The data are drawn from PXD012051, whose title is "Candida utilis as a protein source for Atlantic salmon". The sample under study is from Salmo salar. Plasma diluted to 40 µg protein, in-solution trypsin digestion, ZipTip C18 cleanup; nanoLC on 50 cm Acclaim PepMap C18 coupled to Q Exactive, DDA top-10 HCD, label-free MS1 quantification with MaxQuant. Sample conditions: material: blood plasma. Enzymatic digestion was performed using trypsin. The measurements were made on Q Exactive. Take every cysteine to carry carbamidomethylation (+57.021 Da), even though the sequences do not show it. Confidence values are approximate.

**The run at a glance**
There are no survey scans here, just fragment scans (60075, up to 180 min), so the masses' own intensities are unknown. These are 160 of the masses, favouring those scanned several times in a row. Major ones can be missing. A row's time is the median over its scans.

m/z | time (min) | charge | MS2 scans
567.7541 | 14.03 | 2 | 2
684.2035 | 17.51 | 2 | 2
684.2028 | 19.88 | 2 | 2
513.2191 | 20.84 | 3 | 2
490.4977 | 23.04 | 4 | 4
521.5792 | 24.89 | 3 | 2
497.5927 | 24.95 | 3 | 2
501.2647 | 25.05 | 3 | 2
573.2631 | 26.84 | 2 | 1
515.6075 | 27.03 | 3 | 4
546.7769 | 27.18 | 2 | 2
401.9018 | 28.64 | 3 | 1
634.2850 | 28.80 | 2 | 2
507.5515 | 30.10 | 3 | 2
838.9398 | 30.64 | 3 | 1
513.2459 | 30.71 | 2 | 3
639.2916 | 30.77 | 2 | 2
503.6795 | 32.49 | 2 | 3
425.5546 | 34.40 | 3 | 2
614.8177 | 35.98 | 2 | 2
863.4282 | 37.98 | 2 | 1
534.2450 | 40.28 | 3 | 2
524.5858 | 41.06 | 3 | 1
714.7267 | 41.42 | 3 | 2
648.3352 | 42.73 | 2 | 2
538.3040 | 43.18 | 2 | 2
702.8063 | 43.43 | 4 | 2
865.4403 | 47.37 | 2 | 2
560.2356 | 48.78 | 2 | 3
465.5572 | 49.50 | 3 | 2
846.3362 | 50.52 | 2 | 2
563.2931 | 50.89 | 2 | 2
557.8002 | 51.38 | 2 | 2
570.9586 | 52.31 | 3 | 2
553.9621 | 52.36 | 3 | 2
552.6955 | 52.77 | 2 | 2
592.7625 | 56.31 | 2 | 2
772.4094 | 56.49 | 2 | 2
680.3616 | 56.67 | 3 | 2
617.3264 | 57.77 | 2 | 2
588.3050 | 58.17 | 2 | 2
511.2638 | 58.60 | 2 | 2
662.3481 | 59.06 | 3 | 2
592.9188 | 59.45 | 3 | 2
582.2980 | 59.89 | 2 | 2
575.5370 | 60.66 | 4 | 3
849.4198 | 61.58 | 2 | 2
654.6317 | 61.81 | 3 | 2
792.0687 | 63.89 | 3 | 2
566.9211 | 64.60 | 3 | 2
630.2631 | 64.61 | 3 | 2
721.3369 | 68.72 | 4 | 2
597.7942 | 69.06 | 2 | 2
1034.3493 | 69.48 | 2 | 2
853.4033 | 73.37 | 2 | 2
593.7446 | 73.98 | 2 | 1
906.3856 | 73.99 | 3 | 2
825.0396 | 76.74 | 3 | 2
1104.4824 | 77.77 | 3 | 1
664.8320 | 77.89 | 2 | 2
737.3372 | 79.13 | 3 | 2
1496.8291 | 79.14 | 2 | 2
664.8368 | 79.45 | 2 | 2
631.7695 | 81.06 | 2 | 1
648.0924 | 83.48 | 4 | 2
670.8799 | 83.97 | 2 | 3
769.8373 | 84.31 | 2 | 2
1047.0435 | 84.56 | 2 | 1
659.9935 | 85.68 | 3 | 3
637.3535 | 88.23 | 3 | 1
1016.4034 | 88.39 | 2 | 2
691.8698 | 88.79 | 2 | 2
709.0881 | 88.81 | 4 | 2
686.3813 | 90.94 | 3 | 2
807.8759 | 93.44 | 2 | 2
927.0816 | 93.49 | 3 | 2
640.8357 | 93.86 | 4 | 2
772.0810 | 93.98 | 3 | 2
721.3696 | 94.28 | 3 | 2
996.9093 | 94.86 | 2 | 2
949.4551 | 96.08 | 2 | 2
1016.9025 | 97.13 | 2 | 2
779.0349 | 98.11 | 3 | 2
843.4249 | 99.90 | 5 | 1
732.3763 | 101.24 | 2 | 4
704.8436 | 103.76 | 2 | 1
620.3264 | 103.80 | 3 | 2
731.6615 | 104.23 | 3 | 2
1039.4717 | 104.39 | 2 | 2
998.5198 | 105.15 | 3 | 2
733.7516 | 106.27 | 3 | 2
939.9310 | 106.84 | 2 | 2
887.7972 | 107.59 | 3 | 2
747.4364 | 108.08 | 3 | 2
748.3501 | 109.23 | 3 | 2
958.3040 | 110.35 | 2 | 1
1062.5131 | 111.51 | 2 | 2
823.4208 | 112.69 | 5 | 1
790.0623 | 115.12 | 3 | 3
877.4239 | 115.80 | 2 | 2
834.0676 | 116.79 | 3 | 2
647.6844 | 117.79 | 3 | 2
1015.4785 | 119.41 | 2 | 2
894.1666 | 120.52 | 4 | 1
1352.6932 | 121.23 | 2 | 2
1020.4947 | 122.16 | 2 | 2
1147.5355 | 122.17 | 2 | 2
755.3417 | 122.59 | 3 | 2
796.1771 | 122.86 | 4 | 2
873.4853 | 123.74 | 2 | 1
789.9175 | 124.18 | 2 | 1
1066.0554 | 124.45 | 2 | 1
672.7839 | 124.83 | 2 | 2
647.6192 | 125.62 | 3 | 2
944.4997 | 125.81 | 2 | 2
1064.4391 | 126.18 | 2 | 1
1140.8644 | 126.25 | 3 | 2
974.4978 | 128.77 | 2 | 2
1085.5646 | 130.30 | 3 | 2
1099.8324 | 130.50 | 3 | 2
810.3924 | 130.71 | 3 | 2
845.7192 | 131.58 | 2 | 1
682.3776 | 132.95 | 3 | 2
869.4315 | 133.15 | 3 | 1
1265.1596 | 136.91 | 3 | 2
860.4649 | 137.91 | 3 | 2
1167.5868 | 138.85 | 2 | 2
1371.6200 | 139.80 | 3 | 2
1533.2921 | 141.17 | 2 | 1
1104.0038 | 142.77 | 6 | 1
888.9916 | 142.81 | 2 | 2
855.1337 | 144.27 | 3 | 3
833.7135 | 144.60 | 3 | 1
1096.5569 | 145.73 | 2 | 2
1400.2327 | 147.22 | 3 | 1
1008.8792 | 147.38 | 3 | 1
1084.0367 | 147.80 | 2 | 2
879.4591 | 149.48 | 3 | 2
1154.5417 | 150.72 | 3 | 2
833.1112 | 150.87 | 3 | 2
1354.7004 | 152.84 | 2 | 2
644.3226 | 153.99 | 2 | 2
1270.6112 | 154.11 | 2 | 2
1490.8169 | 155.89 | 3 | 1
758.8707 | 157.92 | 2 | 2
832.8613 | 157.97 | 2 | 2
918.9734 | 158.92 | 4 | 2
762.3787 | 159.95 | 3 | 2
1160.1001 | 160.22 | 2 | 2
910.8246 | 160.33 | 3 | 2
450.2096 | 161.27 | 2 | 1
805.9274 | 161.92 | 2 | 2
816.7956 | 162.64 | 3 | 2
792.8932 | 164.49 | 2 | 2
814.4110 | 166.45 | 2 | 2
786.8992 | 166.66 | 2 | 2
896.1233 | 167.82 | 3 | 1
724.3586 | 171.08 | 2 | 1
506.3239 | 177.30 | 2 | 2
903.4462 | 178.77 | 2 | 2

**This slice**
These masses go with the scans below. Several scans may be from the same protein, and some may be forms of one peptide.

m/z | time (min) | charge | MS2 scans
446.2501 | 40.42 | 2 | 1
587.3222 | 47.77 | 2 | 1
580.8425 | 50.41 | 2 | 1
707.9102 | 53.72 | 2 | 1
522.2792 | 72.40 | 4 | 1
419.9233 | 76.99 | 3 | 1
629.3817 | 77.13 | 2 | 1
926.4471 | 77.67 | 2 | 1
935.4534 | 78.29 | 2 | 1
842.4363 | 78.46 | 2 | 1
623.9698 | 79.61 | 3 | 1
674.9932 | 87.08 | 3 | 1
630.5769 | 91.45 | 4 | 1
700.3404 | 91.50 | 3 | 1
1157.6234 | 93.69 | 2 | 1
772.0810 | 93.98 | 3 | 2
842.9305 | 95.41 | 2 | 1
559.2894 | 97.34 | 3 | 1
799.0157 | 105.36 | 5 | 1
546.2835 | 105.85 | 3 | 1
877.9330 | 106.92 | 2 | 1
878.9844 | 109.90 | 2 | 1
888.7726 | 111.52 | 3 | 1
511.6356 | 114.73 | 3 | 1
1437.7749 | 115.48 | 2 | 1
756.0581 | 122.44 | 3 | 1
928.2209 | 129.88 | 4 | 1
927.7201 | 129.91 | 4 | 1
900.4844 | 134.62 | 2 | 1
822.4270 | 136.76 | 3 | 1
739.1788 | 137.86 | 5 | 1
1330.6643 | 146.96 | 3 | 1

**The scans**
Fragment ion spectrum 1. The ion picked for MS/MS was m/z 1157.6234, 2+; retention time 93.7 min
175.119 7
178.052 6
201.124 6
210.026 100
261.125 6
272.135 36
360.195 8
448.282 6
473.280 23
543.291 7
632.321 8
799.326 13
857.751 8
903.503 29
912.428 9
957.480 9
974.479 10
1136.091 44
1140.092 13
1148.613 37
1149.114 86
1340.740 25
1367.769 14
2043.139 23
Candidate: RDGVSASISTPSTGLLGLELQGR
Confidence in the match: 60%
Alternatives: other - 40%
Source protein: Apolipoprotein B-100 isoform X1 (apobb.1, A0A1S3M8X5), if the peptide is right
Peak assignments:
175.119 7 y1
178.052 6 ?
201.124 6 ?
210.026 100 ?
261.125 6 ?
272.135 36 b2
360.195 8 y3
448.282 6 ?
473.280 23 y4
543.291 7 ?
632.321 8 ?
799.326 13 ?
857.751 8 ?
903.503 29 ?
912.428 9 ?
957.480 9 b10-NH3
974.479 10 b10
1136.091 44 ?
1140.092 13 ?
1148.613 37 p-H2O++
1149.114 86 p-NH3++
1340.740 25 y13
1367.769 14 ?
2043.139 23 y21

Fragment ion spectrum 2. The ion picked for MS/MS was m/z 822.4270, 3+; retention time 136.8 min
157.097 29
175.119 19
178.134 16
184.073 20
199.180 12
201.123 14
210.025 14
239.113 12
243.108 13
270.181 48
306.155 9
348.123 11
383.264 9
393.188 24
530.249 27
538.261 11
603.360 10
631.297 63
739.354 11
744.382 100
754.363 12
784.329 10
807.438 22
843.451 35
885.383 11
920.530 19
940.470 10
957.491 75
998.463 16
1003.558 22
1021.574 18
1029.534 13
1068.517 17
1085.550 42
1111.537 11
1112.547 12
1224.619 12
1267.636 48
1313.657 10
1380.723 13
Candidate: [+43.0058]-IILTHADLTMDIQNVITHSMR
Confidence in the match: 85%
Alternatives: other - 15%
Source protein: Apolipoprotein B-100 isoform X1 (apobb.1, A0A1S3M8X5)
Peak assignments:
157.097 29 b1
175.119 19 y1
178.134 16 ?
184.073 20 ?
199.180 12 ?
201.123 14 ?
210.025 14 ?
239.113 12 int. TH
243.108 13 int. QN
270.181 48 b2
306.155 9 y2
348.123 11 int. TMD
383.264 9 b3
393.188 24 y3
530.249 27 y4
538.261 11 ?
603.360 10 b5-H2O
631.297 63 y5
739.354 11 ?
744.382 100 y6
754.363 12 ?
784.329 10 ?
807.438 22 b7
843.451 35 y7
885.383 11 ?
920.530 19 ?
940.470 10 y8-NH3
957.491 75 y8
998.463 16 ?
1003.558 22 b9-H2O
1021.574 18 b9
1029.534 13 ?
1068.517 17 y9-NH3
1085.550 42 y9
1111.537 11 ?
1112.547 12 ?
1224.619 12 ?
1267.636 48 b11
1313.657 10 y11
1380.723 13 b12

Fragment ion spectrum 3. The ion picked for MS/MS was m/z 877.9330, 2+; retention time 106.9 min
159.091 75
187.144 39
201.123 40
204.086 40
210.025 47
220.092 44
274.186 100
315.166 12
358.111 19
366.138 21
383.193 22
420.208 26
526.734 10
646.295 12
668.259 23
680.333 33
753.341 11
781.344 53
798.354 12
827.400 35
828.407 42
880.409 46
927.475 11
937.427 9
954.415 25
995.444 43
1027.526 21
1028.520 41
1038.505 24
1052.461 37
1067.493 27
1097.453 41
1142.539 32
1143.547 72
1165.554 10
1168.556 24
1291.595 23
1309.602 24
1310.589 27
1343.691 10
Candidate: ANHDTELVGDLSGILSN
Confidence in the match: 99%
Source protein: Apolipoprotein B-100 isoform X1 (apobb.1, A0A1S3M8X5)
Peak assignments:
159.091 75 ?
187.144 39 ?
201.123 40 ?
204.086 40 ?
210.025 47 ?
220.092 44 y2
274.186 100 ?
315.166 12 y3-H2O
358.111 19 ?
366.138 21 ?
383.193 22 ?
420.208 26 ?
526.734 10 b10++
646.295 12 b13-H2O++
668.259 23 b6
680.333 33 ?
753.341 11 ?
781.344 53 b7
798.354 12 ?
827.400 35 ?
828.407 42 ?
880.409 46 b8
927.475 11 ?
937.427 9 b9
954.415 25 ?
995.444 43 ?
1027.526 21 ?
1028.520 41 ?
1038.505 24 ?
1052.461 37 b10
1067.493 27 ?
1097.453 41 ?
1142.539 32 ?
1143.547 72 ?
1165.554 10 b11
1168.556 24 ?
1291.595 23 b13-H2O
1309.602 24 b13
1310.589 27 ?
1343.691 10 ?

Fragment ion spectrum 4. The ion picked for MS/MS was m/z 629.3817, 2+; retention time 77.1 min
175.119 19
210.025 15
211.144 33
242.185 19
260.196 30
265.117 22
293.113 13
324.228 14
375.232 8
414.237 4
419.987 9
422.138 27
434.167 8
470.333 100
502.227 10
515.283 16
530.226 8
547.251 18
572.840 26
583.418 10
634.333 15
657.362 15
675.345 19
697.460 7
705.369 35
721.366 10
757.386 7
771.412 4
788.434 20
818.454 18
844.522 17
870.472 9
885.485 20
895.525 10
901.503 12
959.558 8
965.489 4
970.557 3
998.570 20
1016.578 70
Candidate: LKGDFNLPLIK
Confidence in the match: 99%
Source protein: Apolipoprotein B-100 isoform X1 (apobb.1, A0A1S3M8X5)
Peak assignments:
175.119 19 ?
210.025 15 ?
211.144 33 int. LP
242.185 19 b2
260.196 30 y2
265.117 22 ?
293.113 13 ?
324.228 14 int. LPL
375.232 8 ?
414.237 4 b4
419.987 9 ?
422.138 27 ?
434.167 8 int. GDFN
470.333 100 y4
502.227 10 ?
515.283 16 ?
530.226 8 ?
547.251 18 ?
572.840 26 y10++
583.418 10 y5
634.333 15 ?
657.362 15 ?
675.345 19 b6
697.460 7 y6
705.369 35 ?
721.366 10 ?
757.386 7 ?
771.412 4 b7-NH3
788.434 20 b7
818.454 18 ?
844.522 17 y7
870.472 9 ?
885.485 20 b8
895.525 10 ?
901.503 12 ?
959.558 8 y8
965.489 4 ?
970.557 3 ?
998.570 20 b9
1016.578 70 y9

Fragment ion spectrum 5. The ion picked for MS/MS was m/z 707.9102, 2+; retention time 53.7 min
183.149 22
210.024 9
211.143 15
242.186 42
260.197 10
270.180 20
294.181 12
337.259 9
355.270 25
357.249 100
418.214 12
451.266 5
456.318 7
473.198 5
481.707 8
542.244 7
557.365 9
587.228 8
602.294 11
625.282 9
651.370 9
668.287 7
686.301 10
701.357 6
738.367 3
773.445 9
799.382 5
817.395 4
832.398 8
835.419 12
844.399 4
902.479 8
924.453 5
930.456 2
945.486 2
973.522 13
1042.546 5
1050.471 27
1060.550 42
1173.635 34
Candidate: LKISAETDTVPLK
Confidence in the match: 99%
Source protein: Apolipoprotein B-100 isoform X1 (apobb.1, A0A1S3M8X5)
Peak assignments:
183.149 22 int. PL-CO
210.024 9 ?
211.143 15 int. PL
242.186 42 b2
260.197 10 y2
270.180 20 ?
294.181 12 ?
337.259 9 b3-H2O
355.270 25 b3
357.249 100 y3
418.214 12 ?
451.266 5 ?
456.318 7 y4
473.198 5 ?
481.707 8 ?
542.244 7 ?
557.365 9 y5
587.228 8 ?
602.294 11 ?
625.282 9 ?
651.370 9 y12++
668.287 7 ?
686.301 10 ?
701.357 6 ?
738.367 3 ?
773.445 9 y7
799.382 5 ?
817.395 4 ?
832.398 8 ?
835.419 12 ?
844.399 4 ?
902.479 8 y8
924.453 5 ?
930.456 2 ?
945.486 2 ?
973.522 13 y9
1042.546 5 y10-H2O
1050.471 27 ?
1060.550 42 y10
1173.635 34 y11

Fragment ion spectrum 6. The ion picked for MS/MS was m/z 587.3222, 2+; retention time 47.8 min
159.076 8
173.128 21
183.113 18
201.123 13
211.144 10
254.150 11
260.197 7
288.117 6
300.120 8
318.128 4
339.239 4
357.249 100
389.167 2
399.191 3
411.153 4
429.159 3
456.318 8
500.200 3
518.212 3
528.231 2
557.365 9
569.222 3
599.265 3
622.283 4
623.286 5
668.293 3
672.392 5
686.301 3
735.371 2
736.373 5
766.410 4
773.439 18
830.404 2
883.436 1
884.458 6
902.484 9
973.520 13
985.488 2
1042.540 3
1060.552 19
Compared with scan 5, this peptide measures about 241.18 Da lighter. The peaks in common include that scan's y2, y3, y4, y5, y7, y8, y9 and y10.
Candidate: ISAETDTVPLK
Confidence in the match: 99%
Source protein: Apolipoprotein B-100 isoform X1 (apobb.1, A0A1S3M8X5)
Peak assignments:
159.076 8 int. SA
173.128 21 a2
183.113 18 b2-H2O
201.123 13 b2
211.144 10 int. PL
254.150 11 b3-H2O
260.197 7 y2
288.117 6 int. SAE
300.120 8 int. TDT-H2O
318.128 4 int. TDT
339.239 4 y3-H2O
357.249 100 y3
389.167 2 int. SAET
399.191 3 ?
411.153 4 ?
429.159 3 ?
456.318 8 y4
500.200 3 ?
518.212 3 ?
528.231 2 ?
557.365 9 y5
569.222 3 ?
599.265 3 b6-H2O
622.283 4 ?
623.286 5 ?
668.293 3 ?
672.392 5 y6
686.301 3 ?
735.371 2 ?
736.373 5 ?
766.410 4 ?
773.439 18 y7
830.404 2 ?
883.436 1 ?
884.458 6 ?
902.484 9 y8
973.520 13 y9
985.488 2 ?
1042.540 3 y10-H2O
1060.552 19 y10

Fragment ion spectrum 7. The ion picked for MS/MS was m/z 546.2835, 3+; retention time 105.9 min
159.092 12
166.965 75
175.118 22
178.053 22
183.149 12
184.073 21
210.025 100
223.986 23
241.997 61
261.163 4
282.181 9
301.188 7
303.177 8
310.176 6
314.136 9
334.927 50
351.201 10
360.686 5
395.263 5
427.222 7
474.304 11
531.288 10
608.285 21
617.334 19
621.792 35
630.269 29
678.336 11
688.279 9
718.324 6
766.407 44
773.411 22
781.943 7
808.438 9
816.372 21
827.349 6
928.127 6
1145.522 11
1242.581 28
Candidate: LPAIPSEISVPCFGK + a sodium ion in place of a proton (+21.982 Da) (site open)
Confidence in the match: 40%
Alternatives: other - 60%
Source protein: Apolipoprotein B-100 isoform X1 (apobb.1, A0A1S3M8X5), if the peptide is right
Peak assignments:
159.092 12 ?
166.965 75 ?
175.118 22 ?
178.053 22 ?
183.149 12 a2
184.073 21 ?
210.025 100 ?
223.986 23 ?
241.997 61 ?
261.163 4 ?
282.181 9 b3
301.188 7 ?
303.177 8 ?
310.176 6 ?
314.136 9 ?
334.927 50 ?
351.201 10 y3
360.686 5 ?
395.263 5 b4
427.222 7 ?
474.304 11 b5-H2O
531.288 10 ?
608.285 21 y5
617.334 19 ?
621.792 35 y11++
630.269 29 ?
678.336 11 y12++
688.279 9 ?
718.324 6 ?
766.407 44 ?
773.411 22 ?
781.943 7 ?
808.438 9 ?
816.372 21 ?
827.349 6 ?
928.127 6 ?
1145.522 11 y10
1242.581 28 y11

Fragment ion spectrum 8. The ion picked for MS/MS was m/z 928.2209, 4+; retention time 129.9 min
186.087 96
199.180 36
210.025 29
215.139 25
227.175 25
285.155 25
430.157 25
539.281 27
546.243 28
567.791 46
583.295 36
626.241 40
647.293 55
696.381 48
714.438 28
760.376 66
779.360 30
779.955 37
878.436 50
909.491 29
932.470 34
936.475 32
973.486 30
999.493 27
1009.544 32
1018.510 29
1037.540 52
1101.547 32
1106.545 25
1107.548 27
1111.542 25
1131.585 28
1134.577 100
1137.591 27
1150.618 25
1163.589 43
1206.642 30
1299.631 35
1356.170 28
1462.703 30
Candidate: ANVDNEALGLTGNIILTHADLTMDIQNVITHSM[+15.9949]R via the M+3 peak
Confidence in the match: 65%
Alternatives: ANVDNEALGLTGN[+0.9840]IILTHADLTMDIQNVITHSM[+15.9949]R via the M+2 peak - 15%; other - 20%
Deamidation and a 13C precursor both add about 1 Da.
Source protein: Apolipoprotein B-100 isoform X1 (apobb.1, A0A1S3M8X5), if the peptide is right
Peak assignments, assuming the first:
186.087 96 b2
199.180 36 ?
210.025 29 ?
215.139 25 ?
227.175 25 ?
285.155 25 b3
430.157 25 int. DNEA
539.281 27 ?
546.243 28 y4
567.791 46 ?
583.295 36 y5-CH4SO
626.241 40 b6-NH3
647.293 55 y5
696.381 48 y6-CH4SO
714.438 28 ?
760.376 66 y6
779.360 30 ?
779.955 37 ?
878.436 50 ?
909.491 29 y8-CH4SO
932.470 34 ?
936.475 32 ?
973.486 30 y8
999.493 27 ?
1009.544 32 ?
1018.510 29 ?
1037.540 52 ?
1101.547 32 y9
1106.545 25 y19++
1107.548 27 ?
1111.542 25 ?
1131.585 28 ?
1134.577 100 ?
1137.591 27 ?
1150.618 25 ?
1163.589 43 ?
1206.642 30 ?
1299.631 35 ?
1356.170 28 ?
1462.703 30 ?

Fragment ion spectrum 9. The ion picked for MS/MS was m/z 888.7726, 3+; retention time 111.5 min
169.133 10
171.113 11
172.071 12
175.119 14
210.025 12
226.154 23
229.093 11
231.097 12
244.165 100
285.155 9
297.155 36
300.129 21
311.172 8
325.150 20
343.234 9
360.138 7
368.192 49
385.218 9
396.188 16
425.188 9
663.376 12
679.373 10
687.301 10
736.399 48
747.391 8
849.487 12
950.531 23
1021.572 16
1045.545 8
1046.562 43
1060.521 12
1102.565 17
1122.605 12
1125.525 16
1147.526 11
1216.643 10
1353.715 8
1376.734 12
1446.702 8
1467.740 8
Candidate: LGNGETTILEMDVDENLAVEASVSR via the M+2 peak
Confidence in the match: 35%
Alternatives: other - 65%
Source protein: Apolipoprotein B-100 isoform X1 (apobb.1, A0A1S3M8X5), if the peptide is right
Peak assignments:
169.133 10 ?
171.113 11 b2
172.071 12 ?
175.119 14 y1
210.025 12 ?
226.154 23 ?
229.093 11 ?
231.097 12 ?
244.165 100 ?
285.155 9 b3
297.155 36 ?
300.129 21 ?
311.172 8 ?
325.150 20 b4-NH3
343.234 9 ?
360.138 7 ?
368.192 49 ?
385.218 9 ?
396.188 16 ?
425.188 9 ?
663.376 12 ?
679.373 10 ?
687.301 10 ?
736.399 48 ?
747.391 8 y7
849.487 12 ?
950.531 23 ?
1021.572 16 ?
1045.545 8 y10
1046.562 43 ?
1060.521 12 ?
1102.565 17 ?
1122.605 12 ?
1125.525 16 ?
1147.526 11 ?
1216.643 10 ?
1353.715 8 ?
1376.734 12 ?
1446.702 8 ?
1467.740 8 ?

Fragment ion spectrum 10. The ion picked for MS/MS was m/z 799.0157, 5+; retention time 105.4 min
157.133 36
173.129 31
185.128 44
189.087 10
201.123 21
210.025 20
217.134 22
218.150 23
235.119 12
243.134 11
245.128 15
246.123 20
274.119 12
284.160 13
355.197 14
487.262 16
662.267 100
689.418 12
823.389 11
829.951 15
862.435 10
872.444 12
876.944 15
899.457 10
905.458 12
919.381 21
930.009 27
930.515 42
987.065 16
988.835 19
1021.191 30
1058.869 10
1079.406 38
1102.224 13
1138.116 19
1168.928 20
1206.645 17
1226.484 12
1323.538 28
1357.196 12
Candidate: LATSLSLENPHIEGN[+0.9840]HDSTISLNTDRLEAAVSVATIAK via the M+2 peak
Confidence in the match: 35%
Alternatives: LATSLSLEN[+0.9840]PHIEGNHDSTISLNTDRLEAAVSVATIAK via the M+2 peak - 15%; LATSLSLENPHIEGNHDSTISLNTDRLEAAVSVATIAK via the M+3 peak - 5%; other - 45%
Deamidation and a 13C precursor both add about 1 Da.
Source protein: Apolipoprotein B-100 isoform X1 (apobb.1, A0A1S3M8X5), if the peptide is right
Peak assignments, assuming the first:
157.133 36 a2
173.129 31 ?
185.128 44 b2
189.087 10 ?
201.123 21 y2-NH3
210.025 20 ?
217.134 22 ?
218.150 23 y2
235.119 12 ?
243.134 11 ?
245.128 15 ?
246.123 20 ?
274.119 12 ?
284.160 13 ?
355.197 14 b4-H2O
487.262 16 ?
662.267 100 ?
689.418 12 y7
823.389 11 ?
829.951 15 y16++
862.435 10 ?
872.444 12 ?
876.944 15 ?
899.457 10 ?
905.458 12 ?
919.381 21 ?
930.009 27 y18++
930.515 42 y18++ 13C
987.065 16 ?
988.835 19 ?
1021.191 30 ?
1058.869 10 y30+++
1079.406 38 ?
1102.224 13 ?
1138.116 19 y22++
1168.928 20 ?
1206.645 17 y23++
1226.484 12 ?
1323.538 28 ?
1357.196 12 y26++

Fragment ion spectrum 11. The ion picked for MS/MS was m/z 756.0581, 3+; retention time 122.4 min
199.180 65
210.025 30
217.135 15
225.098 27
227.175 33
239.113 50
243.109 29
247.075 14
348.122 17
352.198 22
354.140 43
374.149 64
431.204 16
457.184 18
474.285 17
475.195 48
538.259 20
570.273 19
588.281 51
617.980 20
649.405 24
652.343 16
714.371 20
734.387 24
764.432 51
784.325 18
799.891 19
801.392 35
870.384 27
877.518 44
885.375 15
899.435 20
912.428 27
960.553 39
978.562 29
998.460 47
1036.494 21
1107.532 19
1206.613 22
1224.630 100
Candidate: IILTHADLTMDIQNVITHSM
Confidence in the match: 99%
Source protein: Apolipoprotein B-100 isoform X1 (apobb.1, A0A1S3M8X5)
Peak assignments:
199.180 65 a2
210.025 30 ?
217.135 15 ?
225.098 27 int. HS
227.175 33 b2
239.113 50 int. TH
243.109 29 int. QN
247.075 14 int. MD
348.122 17 int. TMD
352.198 22 int. LTH
354.140 43 ?
374.149 64 y3
431.204 16 ?
457.184 18 y4-H2O
474.285 17 ?
475.195 48 y4
538.259 20 ?
570.273 19 y5-H2O
588.281 51 y5
617.980 20 ?
649.405 24 b6
652.343 16 ?
714.371 20 ?
734.387 24 ?
764.432 51 b7
784.325 18 ?
799.891 19 ?
801.392 35 y7
870.384 27 ?
877.518 44 b8
885.375 15 ?
899.435 20 ?
912.428 27 y8-NH3
960.553 39 b9-H2O
978.562 29 b9
998.460 47 ?
1036.494 21 ?
1107.532 19 ?
1206.613 22 b11-H2O
1224.630 100 b11

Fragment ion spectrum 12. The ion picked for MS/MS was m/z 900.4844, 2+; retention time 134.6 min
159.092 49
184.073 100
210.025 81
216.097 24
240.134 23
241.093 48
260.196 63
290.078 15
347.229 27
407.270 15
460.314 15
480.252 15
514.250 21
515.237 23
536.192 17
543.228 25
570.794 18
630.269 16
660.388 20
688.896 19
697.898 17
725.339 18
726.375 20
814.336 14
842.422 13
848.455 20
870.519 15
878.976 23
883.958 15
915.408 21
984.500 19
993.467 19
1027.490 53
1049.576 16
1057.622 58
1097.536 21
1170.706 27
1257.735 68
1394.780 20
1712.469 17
Candidate: [+43.0058]-SQFHSLGNLIAELSLK
Confidence in the match: 80%
Alternatives: other - 20%
Source protein: Apolipoprotein B-100 isoform X1 (apobb.1, A0A1S3M8X5), if the peptide is right
Peak assignments:
159.092 49 ?
184.073 100 ?
210.025 81 ?
216.097 24 ?
240.134 23 ?
241.093 48 b2-H2O
260.196 63 y2
290.078 15 ?
347.229 27 y3
407.270 15 ?
460.314 15 y4
480.252 15 ?
514.250 21 b9++
515.237 23 a4
536.192 17 ?
543.228 25 b4
570.794 18 b10++
630.269 16 b5
660.388 20 y6
688.896 19 y13-H2O++
697.898 17 y13++
725.339 18 b6-H2O
726.375 20 ?
814.336 14 ?
842.422 13 ?
848.455 20 ?
870.519 15 ?
878.976 23 ?
883.958 15 ?
915.408 21 ?
984.500 19 ?
993.467 19 ?
1027.490 53 b9
1049.576 16 ?
1057.622 58 y10
1097.536 21 ?
1170.706 27 y11
1257.735 68 y12
1394.780 20 y13
1712.469 17 ?

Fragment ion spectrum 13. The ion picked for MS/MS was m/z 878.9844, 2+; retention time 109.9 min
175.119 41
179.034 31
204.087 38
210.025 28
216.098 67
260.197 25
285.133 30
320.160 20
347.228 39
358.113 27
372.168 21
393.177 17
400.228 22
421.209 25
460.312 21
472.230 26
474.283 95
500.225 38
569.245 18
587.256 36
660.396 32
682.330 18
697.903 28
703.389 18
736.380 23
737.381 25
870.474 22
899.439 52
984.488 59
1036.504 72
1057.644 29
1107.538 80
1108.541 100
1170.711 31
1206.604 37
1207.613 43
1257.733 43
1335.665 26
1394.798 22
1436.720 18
Candidate: SQFHSLGNLIAELSLK
Confidence in the match: 99%
Source protein: Apolipoprotein B-100 isoform X1 (apobb.1, A0A1S3M8X5)
Peak assignments:
175.119 41 ?
179.034 31 ?
204.087 38 ?
210.025 28 ?
216.098 67 b2
260.197 25 y2
285.133 30 ?
320.160 20 ?
347.228 39 y3
358.113 27 ?
372.168 21 int. FHS
393.177 17 ?
400.228 22 ?
421.209 25 ?
460.312 21 y4
472.230 26 a4
474.283 95 ?
500.225 38 b4
569.245 18 b5-H2O
587.256 36 b5
660.396 32 y6
682.330 18 b6-H2O
697.903 28 y13++
703.389 18 ?
736.380 23 ?
737.381 25 ?
870.474 22 p-NH3++
899.439 52 ?
984.488 59 b9
1036.504 72 ?
1057.644 29 ?
1107.538 80 ?
1108.541 100 ?
1170.711 31 y11
1206.604 37 ?
1207.613 43 ?
1257.733 43 y12
1335.665 26 ?
1394.798 22 y13
1436.720 18 ?

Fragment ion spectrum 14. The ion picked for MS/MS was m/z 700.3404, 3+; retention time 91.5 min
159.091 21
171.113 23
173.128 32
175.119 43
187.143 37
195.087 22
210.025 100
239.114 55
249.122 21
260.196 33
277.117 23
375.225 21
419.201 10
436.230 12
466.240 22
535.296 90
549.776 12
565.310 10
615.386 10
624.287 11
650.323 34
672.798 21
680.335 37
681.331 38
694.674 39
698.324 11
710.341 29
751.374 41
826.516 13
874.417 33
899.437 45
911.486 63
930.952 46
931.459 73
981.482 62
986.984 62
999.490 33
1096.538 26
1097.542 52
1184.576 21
Candidate: not identified

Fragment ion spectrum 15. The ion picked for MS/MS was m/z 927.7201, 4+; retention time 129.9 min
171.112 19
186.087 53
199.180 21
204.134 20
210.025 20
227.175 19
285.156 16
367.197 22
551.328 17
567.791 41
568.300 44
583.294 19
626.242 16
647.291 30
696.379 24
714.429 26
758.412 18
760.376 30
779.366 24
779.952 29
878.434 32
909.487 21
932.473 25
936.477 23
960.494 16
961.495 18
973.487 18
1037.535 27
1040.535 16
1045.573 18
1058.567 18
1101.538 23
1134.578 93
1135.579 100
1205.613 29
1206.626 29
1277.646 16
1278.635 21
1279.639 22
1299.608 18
Candidate: ANVDNEALGLTGNIILTHADLTMDIQNVITHSM[+15.9949]R via the M+1 peak
Confidence in the match: 50%
Alternatives: other - 50%
Source protein: Apolipoprotein B-100 isoform X1 (apobb.1, A0A1S3M8X5), if the peptide is right
Peak assignments:
171.112 19 ?
186.087 53 b2
199.180 21 ?
204.134 20 ?
210.025 20 ?
227.175 19 ?
285.156 16 b3
367.197 22 ?
551.328 17 ?
567.791 41 ?
568.300 44 ?
583.294 19 y5-CH4SO
626.242 16 b6-NH3
647.291 30 y5
696.379 24 y6-CH4SO
714.429 26 ?
758.412 18 ?
760.376 30 y6
779.366 24 ?
779.952 29 ?
878.434 32 ?
909.487 21 y8-CH4SO
932.473 25 ?
936.477 23 ?
960.494 16 ?
961.495 18 ?
973.487 18 y8
1037.535 27 ?
1040.535 16 ?
1045.573 18 ?
1058.567 18 ?
1101.538 23 y9
1134.578 93 ?
1135.579 100 ?
1205.613 29 ?
1206.626 29 ?
1277.646 16 ?
1278.635 21 ?
1279.639 22 ?
1299.608 18 ?

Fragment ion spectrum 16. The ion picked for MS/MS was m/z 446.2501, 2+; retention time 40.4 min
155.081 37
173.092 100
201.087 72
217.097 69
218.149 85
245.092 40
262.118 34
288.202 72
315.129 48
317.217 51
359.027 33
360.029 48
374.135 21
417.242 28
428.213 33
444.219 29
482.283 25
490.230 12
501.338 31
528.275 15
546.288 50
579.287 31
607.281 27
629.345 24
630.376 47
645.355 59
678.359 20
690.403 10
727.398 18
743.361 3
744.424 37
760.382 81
Candidate: FNEALVAK
Confidence in the match: 99%
Source protein: Apolipoprotein B-100 isoform X1 (apobb.1, A0A1S3M8X5)
Peak assignments:
155.081 37 ?
173.092 100 ?
201.087 72 ?
217.097 69 ?
218.149 85 y2
245.092 40 b2-NH3
262.118 34 b2
288.202 72 ?
315.129 48 int. NEA
317.217 51 y3
359.027 33 ?
360.029 48 ?
374.135 21 b3-NH3
417.242 28 ?
428.213 33 int. NEAL
444.219 29 ?
482.283 25 ?
490.230 12 ?
501.338 31 y5
528.275 15 ?
546.288 50 ?
579.287 31 ?
607.281 27 ?
629.345 24 ?
630.376 47 y6
645.355 59 ?
678.359 20 ?
690.403 10 ?
727.398 18 y7-NH3
743.361 3 ?
744.424 37 y7
760.382 81 ?

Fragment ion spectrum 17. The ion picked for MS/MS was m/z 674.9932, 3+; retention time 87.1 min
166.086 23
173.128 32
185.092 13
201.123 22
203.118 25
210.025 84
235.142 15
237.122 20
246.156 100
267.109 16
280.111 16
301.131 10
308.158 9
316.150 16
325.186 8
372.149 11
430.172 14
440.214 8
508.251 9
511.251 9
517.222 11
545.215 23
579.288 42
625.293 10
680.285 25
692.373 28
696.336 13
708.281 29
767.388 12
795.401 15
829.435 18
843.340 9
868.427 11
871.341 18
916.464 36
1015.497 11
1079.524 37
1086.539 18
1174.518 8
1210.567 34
Candidate: QTINADAVMYSHIAFDAR
Confidence in the match: 90%
Source protein: Apolipoprotein B-100 isoform X1 (apobb.1, A0A1S3M8X5)
Peak assignments:
166.086 23 ?
173.128 32 ?
185.092 13 ?
201.123 22 ?
203.118 25 ?
210.025 84 ?
235.142 15 ?
237.122 20 ?
246.156 100 y2
267.109 16 ?
280.111 16 ?
301.131 10 ?
308.158 9 ?
316.150 16 ?
325.186 8 b3-H2O
372.149 11 int. NADA
430.172 14 ?
440.214 8 b4-NH3
508.251 9 y4
511.251 9 b5-NH3
517.222 11 ?
545.215 23 ?
579.288 42 y5
625.293 10 b6-H2O
680.285 25 ?
692.373 28 y6
696.336 13 b7-H2O
708.281 29 ?
767.388 12 ?
795.401 15 b8-H2O
829.435 18 y7
843.340 9 ?
868.427 11 ?
871.341 18 ?
916.464 36 y8
1015.497 11 ?
1079.524 37 y9
1086.539 18 ?
1174.518 8 ?
1210.567 34 y10

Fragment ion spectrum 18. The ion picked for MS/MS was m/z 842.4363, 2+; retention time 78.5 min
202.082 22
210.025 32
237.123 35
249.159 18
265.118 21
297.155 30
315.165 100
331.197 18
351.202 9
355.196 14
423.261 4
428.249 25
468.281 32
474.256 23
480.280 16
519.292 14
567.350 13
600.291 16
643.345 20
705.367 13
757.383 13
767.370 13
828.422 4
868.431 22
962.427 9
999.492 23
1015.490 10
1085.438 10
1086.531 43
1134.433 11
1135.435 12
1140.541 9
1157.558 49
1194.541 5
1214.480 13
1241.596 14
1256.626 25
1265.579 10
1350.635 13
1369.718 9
Candidate: NSLLVASGNANYGYLK
Confidence in the match: 99%
Source protein: Apolipoprotein B-100 isoform X1 (apobb.1, A0A1S3M8X5)
Peak assignments:
202.082 22 b2
210.025 32 ?
237.123 35 ?
249.159 18 ?
265.118 21 ?
297.155 30 b3-H2O
315.165 100 b3
331.197 18 ?
351.202 9 ?
355.196 14 ?
423.261 4 y3
428.249 25 b4
468.281 32 ?
474.256 23 ?
480.280 16 y4
519.292 14 ?
567.350 13 ?
600.291 16 ?
643.345 20 y5
705.367 13 ?
757.383 13 y6
767.370 13 ?
828.422 4 y7
868.431 22 ?
962.427 9 ?
999.492 23 y9
1015.490 10 ?
1085.438 10 ?
1086.531 43 y10
1134.433 11 ?
1135.435 12 ?
1140.541 9 y11-NH3
1157.558 49 y11
1194.541 5 ?
1214.480 13 ?
1241.596 14 ?
1256.626 25 y12
1265.579 10 ?
1350.635 13 ?
1369.718 9 y13

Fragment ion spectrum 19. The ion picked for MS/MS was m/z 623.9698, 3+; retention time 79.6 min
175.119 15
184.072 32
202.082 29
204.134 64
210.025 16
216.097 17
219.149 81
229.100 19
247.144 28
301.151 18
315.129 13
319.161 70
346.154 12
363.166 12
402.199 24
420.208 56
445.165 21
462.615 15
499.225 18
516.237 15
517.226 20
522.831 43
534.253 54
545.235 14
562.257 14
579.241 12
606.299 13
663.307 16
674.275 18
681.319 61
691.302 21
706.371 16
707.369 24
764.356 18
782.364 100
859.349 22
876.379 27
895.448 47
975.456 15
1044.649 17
Candidate: FVSNNEANVLTFNTN[+0.9840]GK
Confidence in the match: 98%
Source protein: Apolipoprotein B-100 isoform X1 (apobb.1, A0A1S3M8X5)
Peak assignments:
175.119 15 ?
184.072 32 int. SN-H2O
202.082 29 int. SN
204.134 64 y2
210.025 16 ?
216.097 17 int. NT
219.149 81 a2
229.100 19 ?
247.144 28 b2
301.151 18 y3-H2O
315.129 13 int. NEA
319.161 70 y3
346.154 12 ?
363.166 12 int. TFN
402.199 24 y4-H2O
420.208 56 y4
445.165 21 int. SNNE
462.615 15 ?
499.225 18 ?
516.237 15 y5-H2O
517.226 20 y5-NH3
522.831 43 ?
534.253 54 y5
545.235 14 b5-NH3
562.257 14 b5
579.241 12 ?
606.299 13 ?
663.307 16 y6-H2O
674.275 18 b6-NH3
681.319 61 y6
691.302 21 b6
706.371 16 ?
707.369 24 ?
764.356 18 y7-H2O
782.364 100 y7
859.349 22 b8-NH3
876.379 27 b8
895.448 47 y8
975.456 15 b9
1044.649 17 ?

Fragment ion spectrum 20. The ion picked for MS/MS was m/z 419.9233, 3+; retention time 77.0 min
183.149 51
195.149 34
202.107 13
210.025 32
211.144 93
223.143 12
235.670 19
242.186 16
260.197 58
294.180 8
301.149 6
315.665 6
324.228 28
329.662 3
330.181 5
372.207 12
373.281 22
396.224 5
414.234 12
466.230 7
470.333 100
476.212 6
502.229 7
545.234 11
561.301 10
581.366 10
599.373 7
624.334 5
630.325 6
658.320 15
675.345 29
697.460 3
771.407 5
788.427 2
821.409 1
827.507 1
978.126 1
The same neutral mass as scan 4, in a different charge state and at about the same time. The peaks in common include scan 4's b2, b4, b6, b7, y2, y4 and y6.
Candidate: LKGDFNLPLIK
Confidence in the match: 99%
Source protein: Apolipoprotein B-100 isoform X1 (apobb.1, A0A1S3M8X5)
Peak assignments:
183.149 51 int. LP-CO
195.149 34 ?
202.107 13 ?
210.025 32 ?
211.144 93 int. LP
223.143 12 ?
235.670 19 y4++
242.186 16 b2
260.197 58 y2
294.180 8 ?
301.149 6 int. KGD
315.665 6 ?
324.228 28 int. LPL
329.662 3 b6-NH3++
330.181 5 ?
372.207 12 ?
373.281 22 y3
396.224 5 b4-H2O
414.234 12 b4
466.230 7 ?
470.333 100 y4
476.212 6 ?
502.229 7 ?
545.234 11 ?
561.301 10 b5
581.366 10 ?
599.373 7 ?
624.334 5 ?
630.325 6 ?
658.320 15 b6-NH3
675.345 29 b6
697.460 3 y6
771.407 5 b7-NH3
788.427 2 b7
821.409 1 ?
827.507 1 y7-NH3
978.126 1 ?

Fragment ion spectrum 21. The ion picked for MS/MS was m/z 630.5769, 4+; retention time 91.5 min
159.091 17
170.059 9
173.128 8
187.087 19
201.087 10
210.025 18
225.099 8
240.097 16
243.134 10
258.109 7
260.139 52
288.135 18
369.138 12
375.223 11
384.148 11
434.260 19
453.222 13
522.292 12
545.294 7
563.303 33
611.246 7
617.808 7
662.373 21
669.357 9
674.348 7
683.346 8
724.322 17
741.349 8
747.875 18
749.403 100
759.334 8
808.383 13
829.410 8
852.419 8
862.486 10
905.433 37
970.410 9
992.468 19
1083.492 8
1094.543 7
Candidate: AEADHSLKLEGTLEYISVESSIK
Confidence in the match: 99%
Source protein: Apolipoprotein B-100 isoform X1 (apobb.1, A0A1S3M8X5)
Peak assignments:
159.091 17 ?
170.059 9 ?
173.128 8 ?
187.087 19 ?
201.087 10 b2
210.025 18 ?
225.099 8 int. HS
240.097 16 ?
243.134 10 int. LE
258.109 7 ?
260.139 52 ?
288.135 18 ?
369.138 12 b4-H2O
375.223 11 ?
384.148 11 ?
434.260 19 y4
453.222 13 ?
522.292 12 ?
545.294 7 y5-H2O
563.303 33 y5
611.246 7 b6
617.808 7 b12-H2O++
662.373 21 y6
669.357 9 ?
674.348 7 b13-H2O++
683.346 8 ?
724.322 17 b7
741.349 8 ?
747.875 18 b14++
749.403 100 y7
759.334 8 ?
808.383 13 ?
829.410 8 b15++
852.419 8 b8
862.486 10 y8
905.433 37 ?
970.410 9 ?
992.468 19 ?
1083.492 8 ?
1094.543 7 b10
Another precursor seems to contribute: TWEQEMYHGLIHSPGNDFIDK [z=4] - 288.14 b2, 375.22 y3, 522.29 y4, 808.38 y7, 905.43 y8, 992.47 y9

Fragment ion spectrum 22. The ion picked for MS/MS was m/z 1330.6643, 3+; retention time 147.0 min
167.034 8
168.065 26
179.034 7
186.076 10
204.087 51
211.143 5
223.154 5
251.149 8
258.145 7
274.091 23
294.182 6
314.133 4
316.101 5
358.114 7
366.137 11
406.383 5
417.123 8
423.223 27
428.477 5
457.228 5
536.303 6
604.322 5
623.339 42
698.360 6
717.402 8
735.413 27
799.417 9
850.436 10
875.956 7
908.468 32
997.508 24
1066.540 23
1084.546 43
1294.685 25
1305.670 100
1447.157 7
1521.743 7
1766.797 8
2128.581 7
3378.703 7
Candidate: HIAQATIDFSPLTSLTADVEIDMSQPSNVGDISLFEK
Confidence in the match: 90%
Source protein: Apolipoprotein B-100 isoform X1 (apobb.1, A0A1S3M8X5)
Peak assignments:
167.034 8 ?
168.065 26 ?
179.034 7 ?
186.076 10 ?
204.087 51 ?
211.143 5 int. PL
223.154 5 a2
251.149 8 b2
258.145 7 y2-H2O
274.091 23 ?
294.182 6 ?
314.133 4 ?
316.101 5 ?
358.114 7 ?
366.137 11 ?
406.383 5 ?
417.123 8 ?
423.223 27 y3
428.477 5 ?
457.228 5 int. DVEI
536.303 6 y4
604.322 5 b6-H2O
623.339 42 y5
698.360 6 b13++
717.402 8 b7-H2O
735.413 27 b7
799.417 9 ?
850.436 10 b8
875.956 7 b17-NH3++
908.468 32 y8
997.508 24 b9
1066.540 23 b10-H2O
1084.546 43 b10
1294.685 25 b12
1305.670 100 y12
1447.157 7 ?
1521.743 7 ?
1766.797 8 y16
2128.581 7 ?
3378.703 7 ?

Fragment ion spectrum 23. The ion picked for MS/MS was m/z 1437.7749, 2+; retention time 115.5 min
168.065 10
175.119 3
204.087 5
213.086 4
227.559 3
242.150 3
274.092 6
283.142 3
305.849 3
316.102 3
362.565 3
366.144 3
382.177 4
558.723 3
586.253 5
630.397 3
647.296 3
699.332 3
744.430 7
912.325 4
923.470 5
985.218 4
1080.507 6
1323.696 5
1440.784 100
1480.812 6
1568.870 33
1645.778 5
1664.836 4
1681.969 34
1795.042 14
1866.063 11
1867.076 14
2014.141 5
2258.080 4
Candidate: IDLQNDYFAIIKPETQQINTVALAR
Confidence in the match: 90%
Source protein: Apolipoprotein B-100 isoform X1 (apobb.1, A0A1S3M8X5)
Peak assignments:
168.065 10 ?
175.119 3 y1
204.087 5 ?
213.086 4 ?
227.559 3 ?
242.150 3 int. LQ
274.092 6 ?
283.142 3 ?
305.849 3 ?
316.102 3 ?
362.565 3 ?
366.144 3 ?
382.177 4 int. YFA
558.723 3 ?
586.253 5 ?
630.397 3 y6
647.296 3 ?
699.332 3 b6
744.430 7 y7
912.325 4 ?
923.470 5 ?
985.218 4 ?
1080.507 6 b9
1323.696 5 y23++
1440.784 100 y13
1480.812 6 ?
1568.870 33 y14
1645.778 5 ?
1664.836 4 ?
1681.969 34 y15
1795.042 14 y16
1866.063 11 y17
1867.076 14 y17 13C
2014.141 5 ?
2258.080 4 ?

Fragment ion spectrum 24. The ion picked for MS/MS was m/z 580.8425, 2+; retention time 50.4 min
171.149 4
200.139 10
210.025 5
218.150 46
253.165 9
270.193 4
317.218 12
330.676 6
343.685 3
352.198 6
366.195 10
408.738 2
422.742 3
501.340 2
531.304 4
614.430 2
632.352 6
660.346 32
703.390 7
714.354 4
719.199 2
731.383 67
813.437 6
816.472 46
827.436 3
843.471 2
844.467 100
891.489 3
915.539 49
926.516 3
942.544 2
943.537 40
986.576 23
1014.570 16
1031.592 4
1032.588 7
Compared with scan 16, the neutral mass is about 269.18 Da heavier. Recurring here: that scan's y2, y3 and y5. Moved by the same mass: scan 16's b2 to 531.30 (b4 here).
Candidate: LRFNEALVAK
Confidence in the match: 99%
Source protein: Apolipoprotein B-100 isoform X1 (apobb.1, A0A1S3M8X5)
Peak assignments:
171.149 4 ?
200.139 10 y2-H2O
210.025 5 ?
218.150 46 y2
253.165 9 b2-NH3
270.193 4 b2
317.218 12 y3
330.676 6 b5++
343.685 3 ?
352.198 6 ?
366.195 10 b6++
408.738 2 ?
422.742 3 b7++
501.340 2 y5
531.304 4 b4
614.430 2 ?
632.352 6 a5
660.346 32 b5
703.390 7 a6
714.354 4 b6-NH3
719.199 2 ?
731.383 67 b6
813.437 6 ?
816.472 46 a7
827.436 3 b7-NH3
843.471 2 ?
844.467 100 b7
891.489 3 y8
915.539 49 a8
926.516 3 b8-NH3
942.544 2 ?
943.537 40 b8
986.576 23 a9
1014.570 16 b9
1031.592 4 ?
1032.588 7 ?

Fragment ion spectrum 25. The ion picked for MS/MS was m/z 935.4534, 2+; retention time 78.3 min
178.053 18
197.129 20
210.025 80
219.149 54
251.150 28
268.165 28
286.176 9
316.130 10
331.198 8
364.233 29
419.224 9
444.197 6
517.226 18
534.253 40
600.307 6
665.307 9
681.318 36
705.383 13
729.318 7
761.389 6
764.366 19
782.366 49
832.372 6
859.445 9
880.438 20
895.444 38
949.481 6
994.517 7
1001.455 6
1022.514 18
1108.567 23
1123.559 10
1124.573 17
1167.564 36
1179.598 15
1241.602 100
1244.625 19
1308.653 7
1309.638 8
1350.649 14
The same neutral mass as scan 19, at another charge. A modification may sit on another residue here, which would move the fragments between the two sites. The peaks in common include scan 19's y5, y6, y7 and y8.
Candidate: FVSNNEANVLTFN[+0.9840]TNGK
Confidence in the match: 65%
Alternatives: FVSNNEANVLTFNTN[+0.9840]GK - 30%
Positional isomers that this scan does not fully resolve.
Source protein: Apolipoprotein B-100 isoform X1 (apobb.1, A0A1S3M8X5)
Peak assignments, assuming the first:
178.053 18 ?
197.129 20 ?
210.025 80 ?
219.149 54 a2
251.150 28 ?
268.165 28 ?
286.176 9 ?
316.130 10 ?
331.198 8 ?
364.233 29 ?
419.224 9 y4
444.197 6 ?
517.226 18 y5-NH3
534.253 40 y5
600.307 6 ?
665.307 9 ?
681.318 36 y6
705.383 13 ?
729.318 7 ?
761.389 6 ?
764.366 19 y7-H2O
782.366 49 y7
832.372 6 ?
859.445 9 ?
880.438 20 ?
895.444 38 y8
949.481 6 ?
994.517 7 y9
1001.455 6 ?
1022.514 18 ?
1108.567 23 y10
1123.559 10 ?
1124.573 17 ?
1167.564 36 ?
1179.598 15 y11
1241.602 100 ?
1244.625 19 ?
1308.653 7 y12
1309.638 8 ?
1350.649 14 ?

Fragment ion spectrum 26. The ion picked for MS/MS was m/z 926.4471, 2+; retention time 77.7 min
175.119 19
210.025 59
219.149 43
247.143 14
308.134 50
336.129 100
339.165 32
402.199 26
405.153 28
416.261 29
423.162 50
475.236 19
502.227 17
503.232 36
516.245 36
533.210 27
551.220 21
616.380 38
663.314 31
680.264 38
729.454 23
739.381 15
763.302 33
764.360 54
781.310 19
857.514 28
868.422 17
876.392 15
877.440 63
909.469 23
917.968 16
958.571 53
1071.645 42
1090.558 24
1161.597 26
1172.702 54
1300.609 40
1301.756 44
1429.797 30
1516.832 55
Relative to scan 19, this peptide measures about 18.01 Da lighter. Shared peaks include scan 19's b2 and b8. Moved by the same mass: that scan's y4 to 402.20, y5 to 516.25, y6 to 663.31, y7 to 764.36, y8 to 877.44.
Candidate: FVSNNEANVLTFNTN[-17.0265]GK
Confidence in the match: 60%
Alternatives: FVSNNEANVLTFN[-17.0265]TNGK - 10%; other - 30%
Positional isomers that this scan does not fully resolve.
Source protein: Apolipoprotein B-100 isoform X1 (apobb.1, A0A1S3M8X5), if the peptide is right
Peak assignments, assuming the first:
175.119 19 ?
210.025 59 ?
219.149 43 a2
247.143 14 b2
308.134 50 ?
336.129 100 ?
339.165 32 ?
402.199 26 y4
405.153 28 ?
416.261 29 ?
423.162 50 ?
475.236 19 ?
502.227 17 ?
503.232 36 ?
516.245 36 y5
533.210 27 ?
551.220 21 ?
616.380 38 ?
663.314 31 y6
680.264 38 ?
729.454 23 ?
739.381 15 ?
763.302 33 ?
764.360 54 y7
781.310 19 ?
857.514 28 ?
868.422 17 ?
876.392 15 b8
877.440 63 y8
909.469 23 ?
917.968 16 ?
958.571 53 ?
1071.645 42 ?
1090.558 24 y10
1161.597 26 y11
1172.702 54 ?
1300.609 40 ?
1301.756 44 ?
1429.797 30 ?
1516.832 55 ?

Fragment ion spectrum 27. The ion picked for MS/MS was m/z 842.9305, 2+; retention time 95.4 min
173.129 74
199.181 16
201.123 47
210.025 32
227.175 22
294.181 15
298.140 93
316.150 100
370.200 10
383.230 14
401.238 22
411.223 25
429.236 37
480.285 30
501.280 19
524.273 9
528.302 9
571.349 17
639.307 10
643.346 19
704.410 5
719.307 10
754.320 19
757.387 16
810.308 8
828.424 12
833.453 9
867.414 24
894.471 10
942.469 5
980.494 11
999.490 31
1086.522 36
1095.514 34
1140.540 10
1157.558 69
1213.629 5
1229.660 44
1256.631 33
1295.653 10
Relative to scan 18, the neutral mass is about 0.99 Da heavier. Recurring here: scan 18's y4, y5, y6, y7, y9, y10, y11 and y12. Shifted by that mass: scan 18's b3 to 316.15, b4 to 429.24.
Candidate: N[+0.9840]SLLVASGNANYGYLK
Confidence in the match: 98%
Source protein: Apolipoprotein B-100 isoform X1 (apobb.1, A0A1S3M8X5)
Peak assignments:
173.129 74 int. SL-CO
199.181 16 int. LL-CO
201.123 47 int. SL
210.025 32 ?
227.175 22 int. LL
294.181 15 ?
298.140 93 b3-H2O
316.150 100 b3
370.200 10 ?
383.230 14 ?
401.238 22 a4
411.223 25 b4-H2O
429.236 37 b4
480.285 30 y4
501.280 19 ?
524.273 9 ?
528.302 9 b5
571.349 17 ?
639.307 10 ?
643.346 19 y5
704.410 5 ?
719.307 10 ?
754.320 19 ?
757.387 16 y6
810.308 8 ?
828.424 12 y7
833.453 9 ?
867.414 24 ?
894.471 10 ?
942.469 5 y8
980.494 11 ?
999.490 31 y9
1086.522 36 y10
1095.514 34 ?
1140.540 10 y11-NH3
1157.558 69 y11
1213.629 5 ?
1229.660 44 ?
1256.631 33 y12
1295.653 10 ?

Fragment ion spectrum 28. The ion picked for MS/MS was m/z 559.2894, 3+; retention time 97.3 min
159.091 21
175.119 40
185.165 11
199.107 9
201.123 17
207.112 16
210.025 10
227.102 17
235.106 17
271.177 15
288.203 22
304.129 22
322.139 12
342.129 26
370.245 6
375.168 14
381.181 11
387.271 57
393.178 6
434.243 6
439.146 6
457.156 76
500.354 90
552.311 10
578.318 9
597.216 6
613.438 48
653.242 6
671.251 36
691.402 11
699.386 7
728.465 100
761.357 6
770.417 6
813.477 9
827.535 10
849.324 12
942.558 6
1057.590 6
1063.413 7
Candidate: YASAPEDDVDILVIR
Confidence in the match: 99%
Source protein: Apolipoprotein B-100 isoform X1 (apobb.1, A0A1S3M8X5)
Peak assignments:
159.091 21 ?
175.119 40 y1
185.165 11 ?
199.107 9 int. PE-CO
201.123 17 ?
207.112 16 a2
210.025 10 ?
227.102 17 int. PE
235.106 17 b2
271.177 15 y2-NH3
288.203 22 y2
304.129 22 b3-H2O
322.139 12 b3
342.129 26 int. PED
370.245 6 y3-NH3
375.168 14 b4-H2O
381.181 11 ?
387.271 57 y3
393.178 6 b4
434.243 6 ?
439.146 6 ?
457.156 76 int. PEDD
500.354 90 y4
552.311 10 ?
578.318 9 ?
597.216 6 ?
613.438 48 y5
653.242 6 ?
671.251 36 int. PEDDVD
691.402 11 ?
699.386 7 ?
728.465 100 y6
761.357 6 ?
770.417 6 ?
813.477 9 ?
827.535 10 y7
849.324 12 b8
942.558 6 y8
1057.590 6 y9
1063.413 7 b10

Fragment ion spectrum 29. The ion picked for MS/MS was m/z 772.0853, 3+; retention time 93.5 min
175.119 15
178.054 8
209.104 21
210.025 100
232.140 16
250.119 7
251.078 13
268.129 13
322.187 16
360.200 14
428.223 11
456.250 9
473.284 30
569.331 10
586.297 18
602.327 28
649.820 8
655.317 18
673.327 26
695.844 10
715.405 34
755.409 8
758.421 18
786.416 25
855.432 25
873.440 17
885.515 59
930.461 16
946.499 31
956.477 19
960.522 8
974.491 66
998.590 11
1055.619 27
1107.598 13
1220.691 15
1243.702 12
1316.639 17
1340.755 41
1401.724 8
Candidate: RDGVSASISTPSTGLLGLELQGR
Confidence in the match: 99%
Source protein: Apolipoprotein B-100 isoform X1 (apobb.1, A0A1S3M8X5)
Peak assignments:
175.119 15 y1
178.054 8 ?
209.104 21 ?
210.025 100 ?
232.140 16 y2
250.119 7 ?
251.078 13 ?
268.129 13 ?
322.187 16 ?
360.200 14 y3
428.223 11 b4
456.250 9 y4-NH3
473.284 30 y4
569.331 10 int. PSTGLL
586.297 18 b6
602.327 28 y5
649.820 8 b14-H2O++
655.317 18 b7-H2O
673.327 26 b7
695.844 10 ?
715.405 34 y6
755.409 8 y7-NH3
758.421 18 a8
786.416 25 b8
855.432 25 b9-H2O
873.440 17 b9
885.515 59 y8
930.461 16 ?
946.499 31 a10
956.477 19 b10-H2O
960.522 8 ?
974.491 66 b10
998.590 11 y9
1055.619 27 y10
1107.598 13 ?
1220.691 15 ?
1243.702 12 y12
1316.639 17 b14
1340.755 41 y13
1401.724 8 ?

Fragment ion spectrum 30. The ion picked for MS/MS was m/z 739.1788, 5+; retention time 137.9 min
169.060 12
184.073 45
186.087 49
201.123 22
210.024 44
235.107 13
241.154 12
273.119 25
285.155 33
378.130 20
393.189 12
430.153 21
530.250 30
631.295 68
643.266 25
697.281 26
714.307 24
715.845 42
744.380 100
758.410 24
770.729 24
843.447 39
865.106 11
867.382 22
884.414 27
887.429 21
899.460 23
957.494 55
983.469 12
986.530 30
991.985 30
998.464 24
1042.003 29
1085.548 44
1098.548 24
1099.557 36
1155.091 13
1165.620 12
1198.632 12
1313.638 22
Candidate: ANVDNEALGLTGNIILTHADLTMDIQNVITHSMR via the M+1 peak
Confidence in the match: 95%
Source protein: Apolipoprotein B-100 isoform X1 (apobb.1, A0A1S3M8X5)
Peak assignments:
169.060 12 b2-NH3
184.073 45 ?
186.087 49 b2
201.123 22 ?
210.024 44 ?
235.107 13 ?
241.154 12 ?
273.119 25 int. TGN
285.155 33 b3
378.130 20 ?
393.189 12 y3
430.153 21 int. DNEA
530.250 30 y4
631.295 68 y5
643.266 25 b6
697.281 26 b7-NH3
714.307 24 b7
715.845 42 ?
744.380 100 y6
758.410 24 ?
770.729 24 ?
843.447 39 y7
865.106 11 y23+++
867.382 22 b9-NH3
884.414 27 b9
887.429 21 y15++
899.460 23 ?
957.494 55 y8
983.469 12 ?
986.530 30 ?
991.985 30 ?
998.464 24 ?
1042.003 29 y18++
1085.548 44 y9
1098.548 24 b11
1099.557 36 b11 13C
1155.091 13 y20++
1165.620 12 ?
1198.632 12 y10
1313.638 22 y11

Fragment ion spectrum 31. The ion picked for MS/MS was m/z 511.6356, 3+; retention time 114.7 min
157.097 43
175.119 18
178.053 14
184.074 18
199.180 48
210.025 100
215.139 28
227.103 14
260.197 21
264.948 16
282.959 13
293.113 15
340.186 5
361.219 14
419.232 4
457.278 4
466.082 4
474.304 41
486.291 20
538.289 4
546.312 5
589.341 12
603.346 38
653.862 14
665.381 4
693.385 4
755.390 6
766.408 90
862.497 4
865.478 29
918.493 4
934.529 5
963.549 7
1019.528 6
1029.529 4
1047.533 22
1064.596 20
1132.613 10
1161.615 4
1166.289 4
Candidate: no reliable match

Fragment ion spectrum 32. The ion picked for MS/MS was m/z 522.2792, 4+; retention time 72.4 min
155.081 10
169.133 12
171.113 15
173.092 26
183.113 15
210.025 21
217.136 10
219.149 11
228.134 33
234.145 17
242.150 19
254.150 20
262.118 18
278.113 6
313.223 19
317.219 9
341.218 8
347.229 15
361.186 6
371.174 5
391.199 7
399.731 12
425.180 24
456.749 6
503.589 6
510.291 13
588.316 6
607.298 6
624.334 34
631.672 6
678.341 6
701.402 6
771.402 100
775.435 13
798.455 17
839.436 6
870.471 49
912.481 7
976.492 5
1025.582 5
Candidate: LQVADNKEVLHDM[+15.9949]FLGLK
Confidence in the match: 90%
Source protein: Apolipoprotein B-100 isoform X1 (apobb.1, A0A1S3M8X5)
Peak assignments:
155.081 10 ?
169.133 12 ?
171.113 15 ?
173.092 26 ?
183.113 15 ?
210.025 21 ?
217.136 10 ?
219.149 11 ?
228.134 33 ?
234.145 17 ?
242.150 19 b2
254.150 20 ?
262.118 18 ?
278.113 6 ?
313.223 19 a3
317.219 9 y3
341.218 8 b3
347.229 15 ?
361.186 6 ?
371.174 5 ?
391.199 7 ?
399.731 12 ?
425.180 24 ?
456.749 6 ?
503.589 6 ?
510.291 13 ?
588.316 6 ?
607.298 6 ?
624.334 34 b11++
631.672 6 ?
678.341 6 ?
701.402 6 ?
771.402 100 y13-H2O++
775.435 13 y7-CH4SO
798.455 17 ?
839.436 6 y7
870.471 49 ?
912.481 7 ?
976.492 5 y8
1025.582 5 y9-CH4SO

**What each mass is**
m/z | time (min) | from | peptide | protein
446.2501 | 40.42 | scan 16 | FNEALVAK | apobb.1
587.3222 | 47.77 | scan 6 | ISAETDTVPLK | apobb.1
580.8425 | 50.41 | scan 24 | LRFNEALVAK | apobb.1
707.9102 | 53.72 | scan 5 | LKISAETDTVPLK | apobb.1
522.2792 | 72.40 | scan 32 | LQVADNKEVLHDM[+15.9949]FLGLK | apobb.1
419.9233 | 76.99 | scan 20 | LKGDFNLPLIK | apobb.1
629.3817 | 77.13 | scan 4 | LKGDFNLPLIK | apobb.1
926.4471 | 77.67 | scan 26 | FVSNNEANVLTFNTN[-17.0265]GK (uncertain) | apobb.1, if the peptide is right
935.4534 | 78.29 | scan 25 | FVSNNEANVLTFN[+0.9840]TNGK (site uncertain) | apobb.1
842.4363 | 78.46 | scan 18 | NSLLVASGNANYGYLK | apobb.1
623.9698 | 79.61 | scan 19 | FVSNNEANVLTFNTN[+0.9840]GK | apobb.1
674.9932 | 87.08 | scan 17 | QTINADAVMYSHIAFDAR | apobb.1
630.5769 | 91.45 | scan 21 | AEADHSLKLEGTLEYISVESSIK | apobb.1
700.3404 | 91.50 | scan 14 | unassigned | -
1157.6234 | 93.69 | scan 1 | RDGVSASISTPSTGLLGLELQGR (uncertain) | apobb.1, if the peptide is right
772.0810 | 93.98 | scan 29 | RDGVSASISTPSTGLLGLELQGR | apobb.1
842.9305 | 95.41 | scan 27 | N[+0.9840]SLLVASGNANYGYLK | apobb.1
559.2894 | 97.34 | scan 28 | YASAPEDDVDILVIR | apobb.1
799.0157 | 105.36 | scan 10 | LATSLSLENPHIEGN[+0.9840]HDSTISLNTDRLEAAVSVATIAK via the M+2 peak (only a guess) | apobb.1, if the peptide is right
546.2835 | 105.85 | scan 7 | LPAIPSEISVPCFGK and a sodium ion in place of a proton (+21.982 Da), position not fixed by the fragments (only a guess) | apobb.1, if the peptide is right
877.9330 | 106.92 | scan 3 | ANHDTELVGDLSGILSN | apobb.1
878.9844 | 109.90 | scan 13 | SQFHSLGNLIAELSLK | apobb.1
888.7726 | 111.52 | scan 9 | LGNGETTILEMDVDENLAVEASVSR via the M+2 peak (only a guess) | apobb.1, if the peptide is right
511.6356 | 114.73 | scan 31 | unassigned | -
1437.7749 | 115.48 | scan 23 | IDLQNDYFAIIKPETQQINTVALAR | apobb.1
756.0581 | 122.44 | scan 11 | IILTHADLTMDIQNVITHSM | apobb.1
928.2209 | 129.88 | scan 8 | ANVDNEALGLTGNIILTHADLTMDIQNVITHSM[+15.9949]R via the M+3 peak (uncertain) | apobb.1, if the peptide is right
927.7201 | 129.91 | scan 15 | ANVDNEALGLTGNIILTHADLTMDIQNVITHSM[+15.9949]R via the M+1 peak (uncertain) | apobb.1, if the peptide is right
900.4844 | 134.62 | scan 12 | [+43.0058]-SQFHSLGNLIAELSLK (uncertain) | apobb.1, if the peptide is right
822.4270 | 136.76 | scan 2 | [+43.0058]-IILTHADLTMDIQNVITHSMR | apobb.1
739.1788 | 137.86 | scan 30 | ANVDNEALGLTGNIILTHADLTMDIQNVITHSMR via the M+1 peak | apobb.1
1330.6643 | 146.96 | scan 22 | HIAQATIDFSPLTSLTADVEIDMSQPSNVGDISLFEK | apobb.1

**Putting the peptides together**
- Scans 2, 3, 4, 5, 6, 11, 13, 16, 17, 18, 19, 20, 21, 22, 23, 24, 25, 27, 28, 29, 30 and 32: 19 peptides of Apolipoprotein B-100 isoform X1 (apobb.1, A0A1S3M8X5). These scans cover residues 2795-2807, 2810-2827, 2837-2852, 2857-2873, 2896-2930, 3018-3033, 3151-3161, 3166-3188, 3261-3314, 3377-3410, 3444-3466, 3479-3493 and 3504-3521 of its 3630 residues. Scans 1, 7, 8, 9, 10, 12, 15 and 26 may belong here too.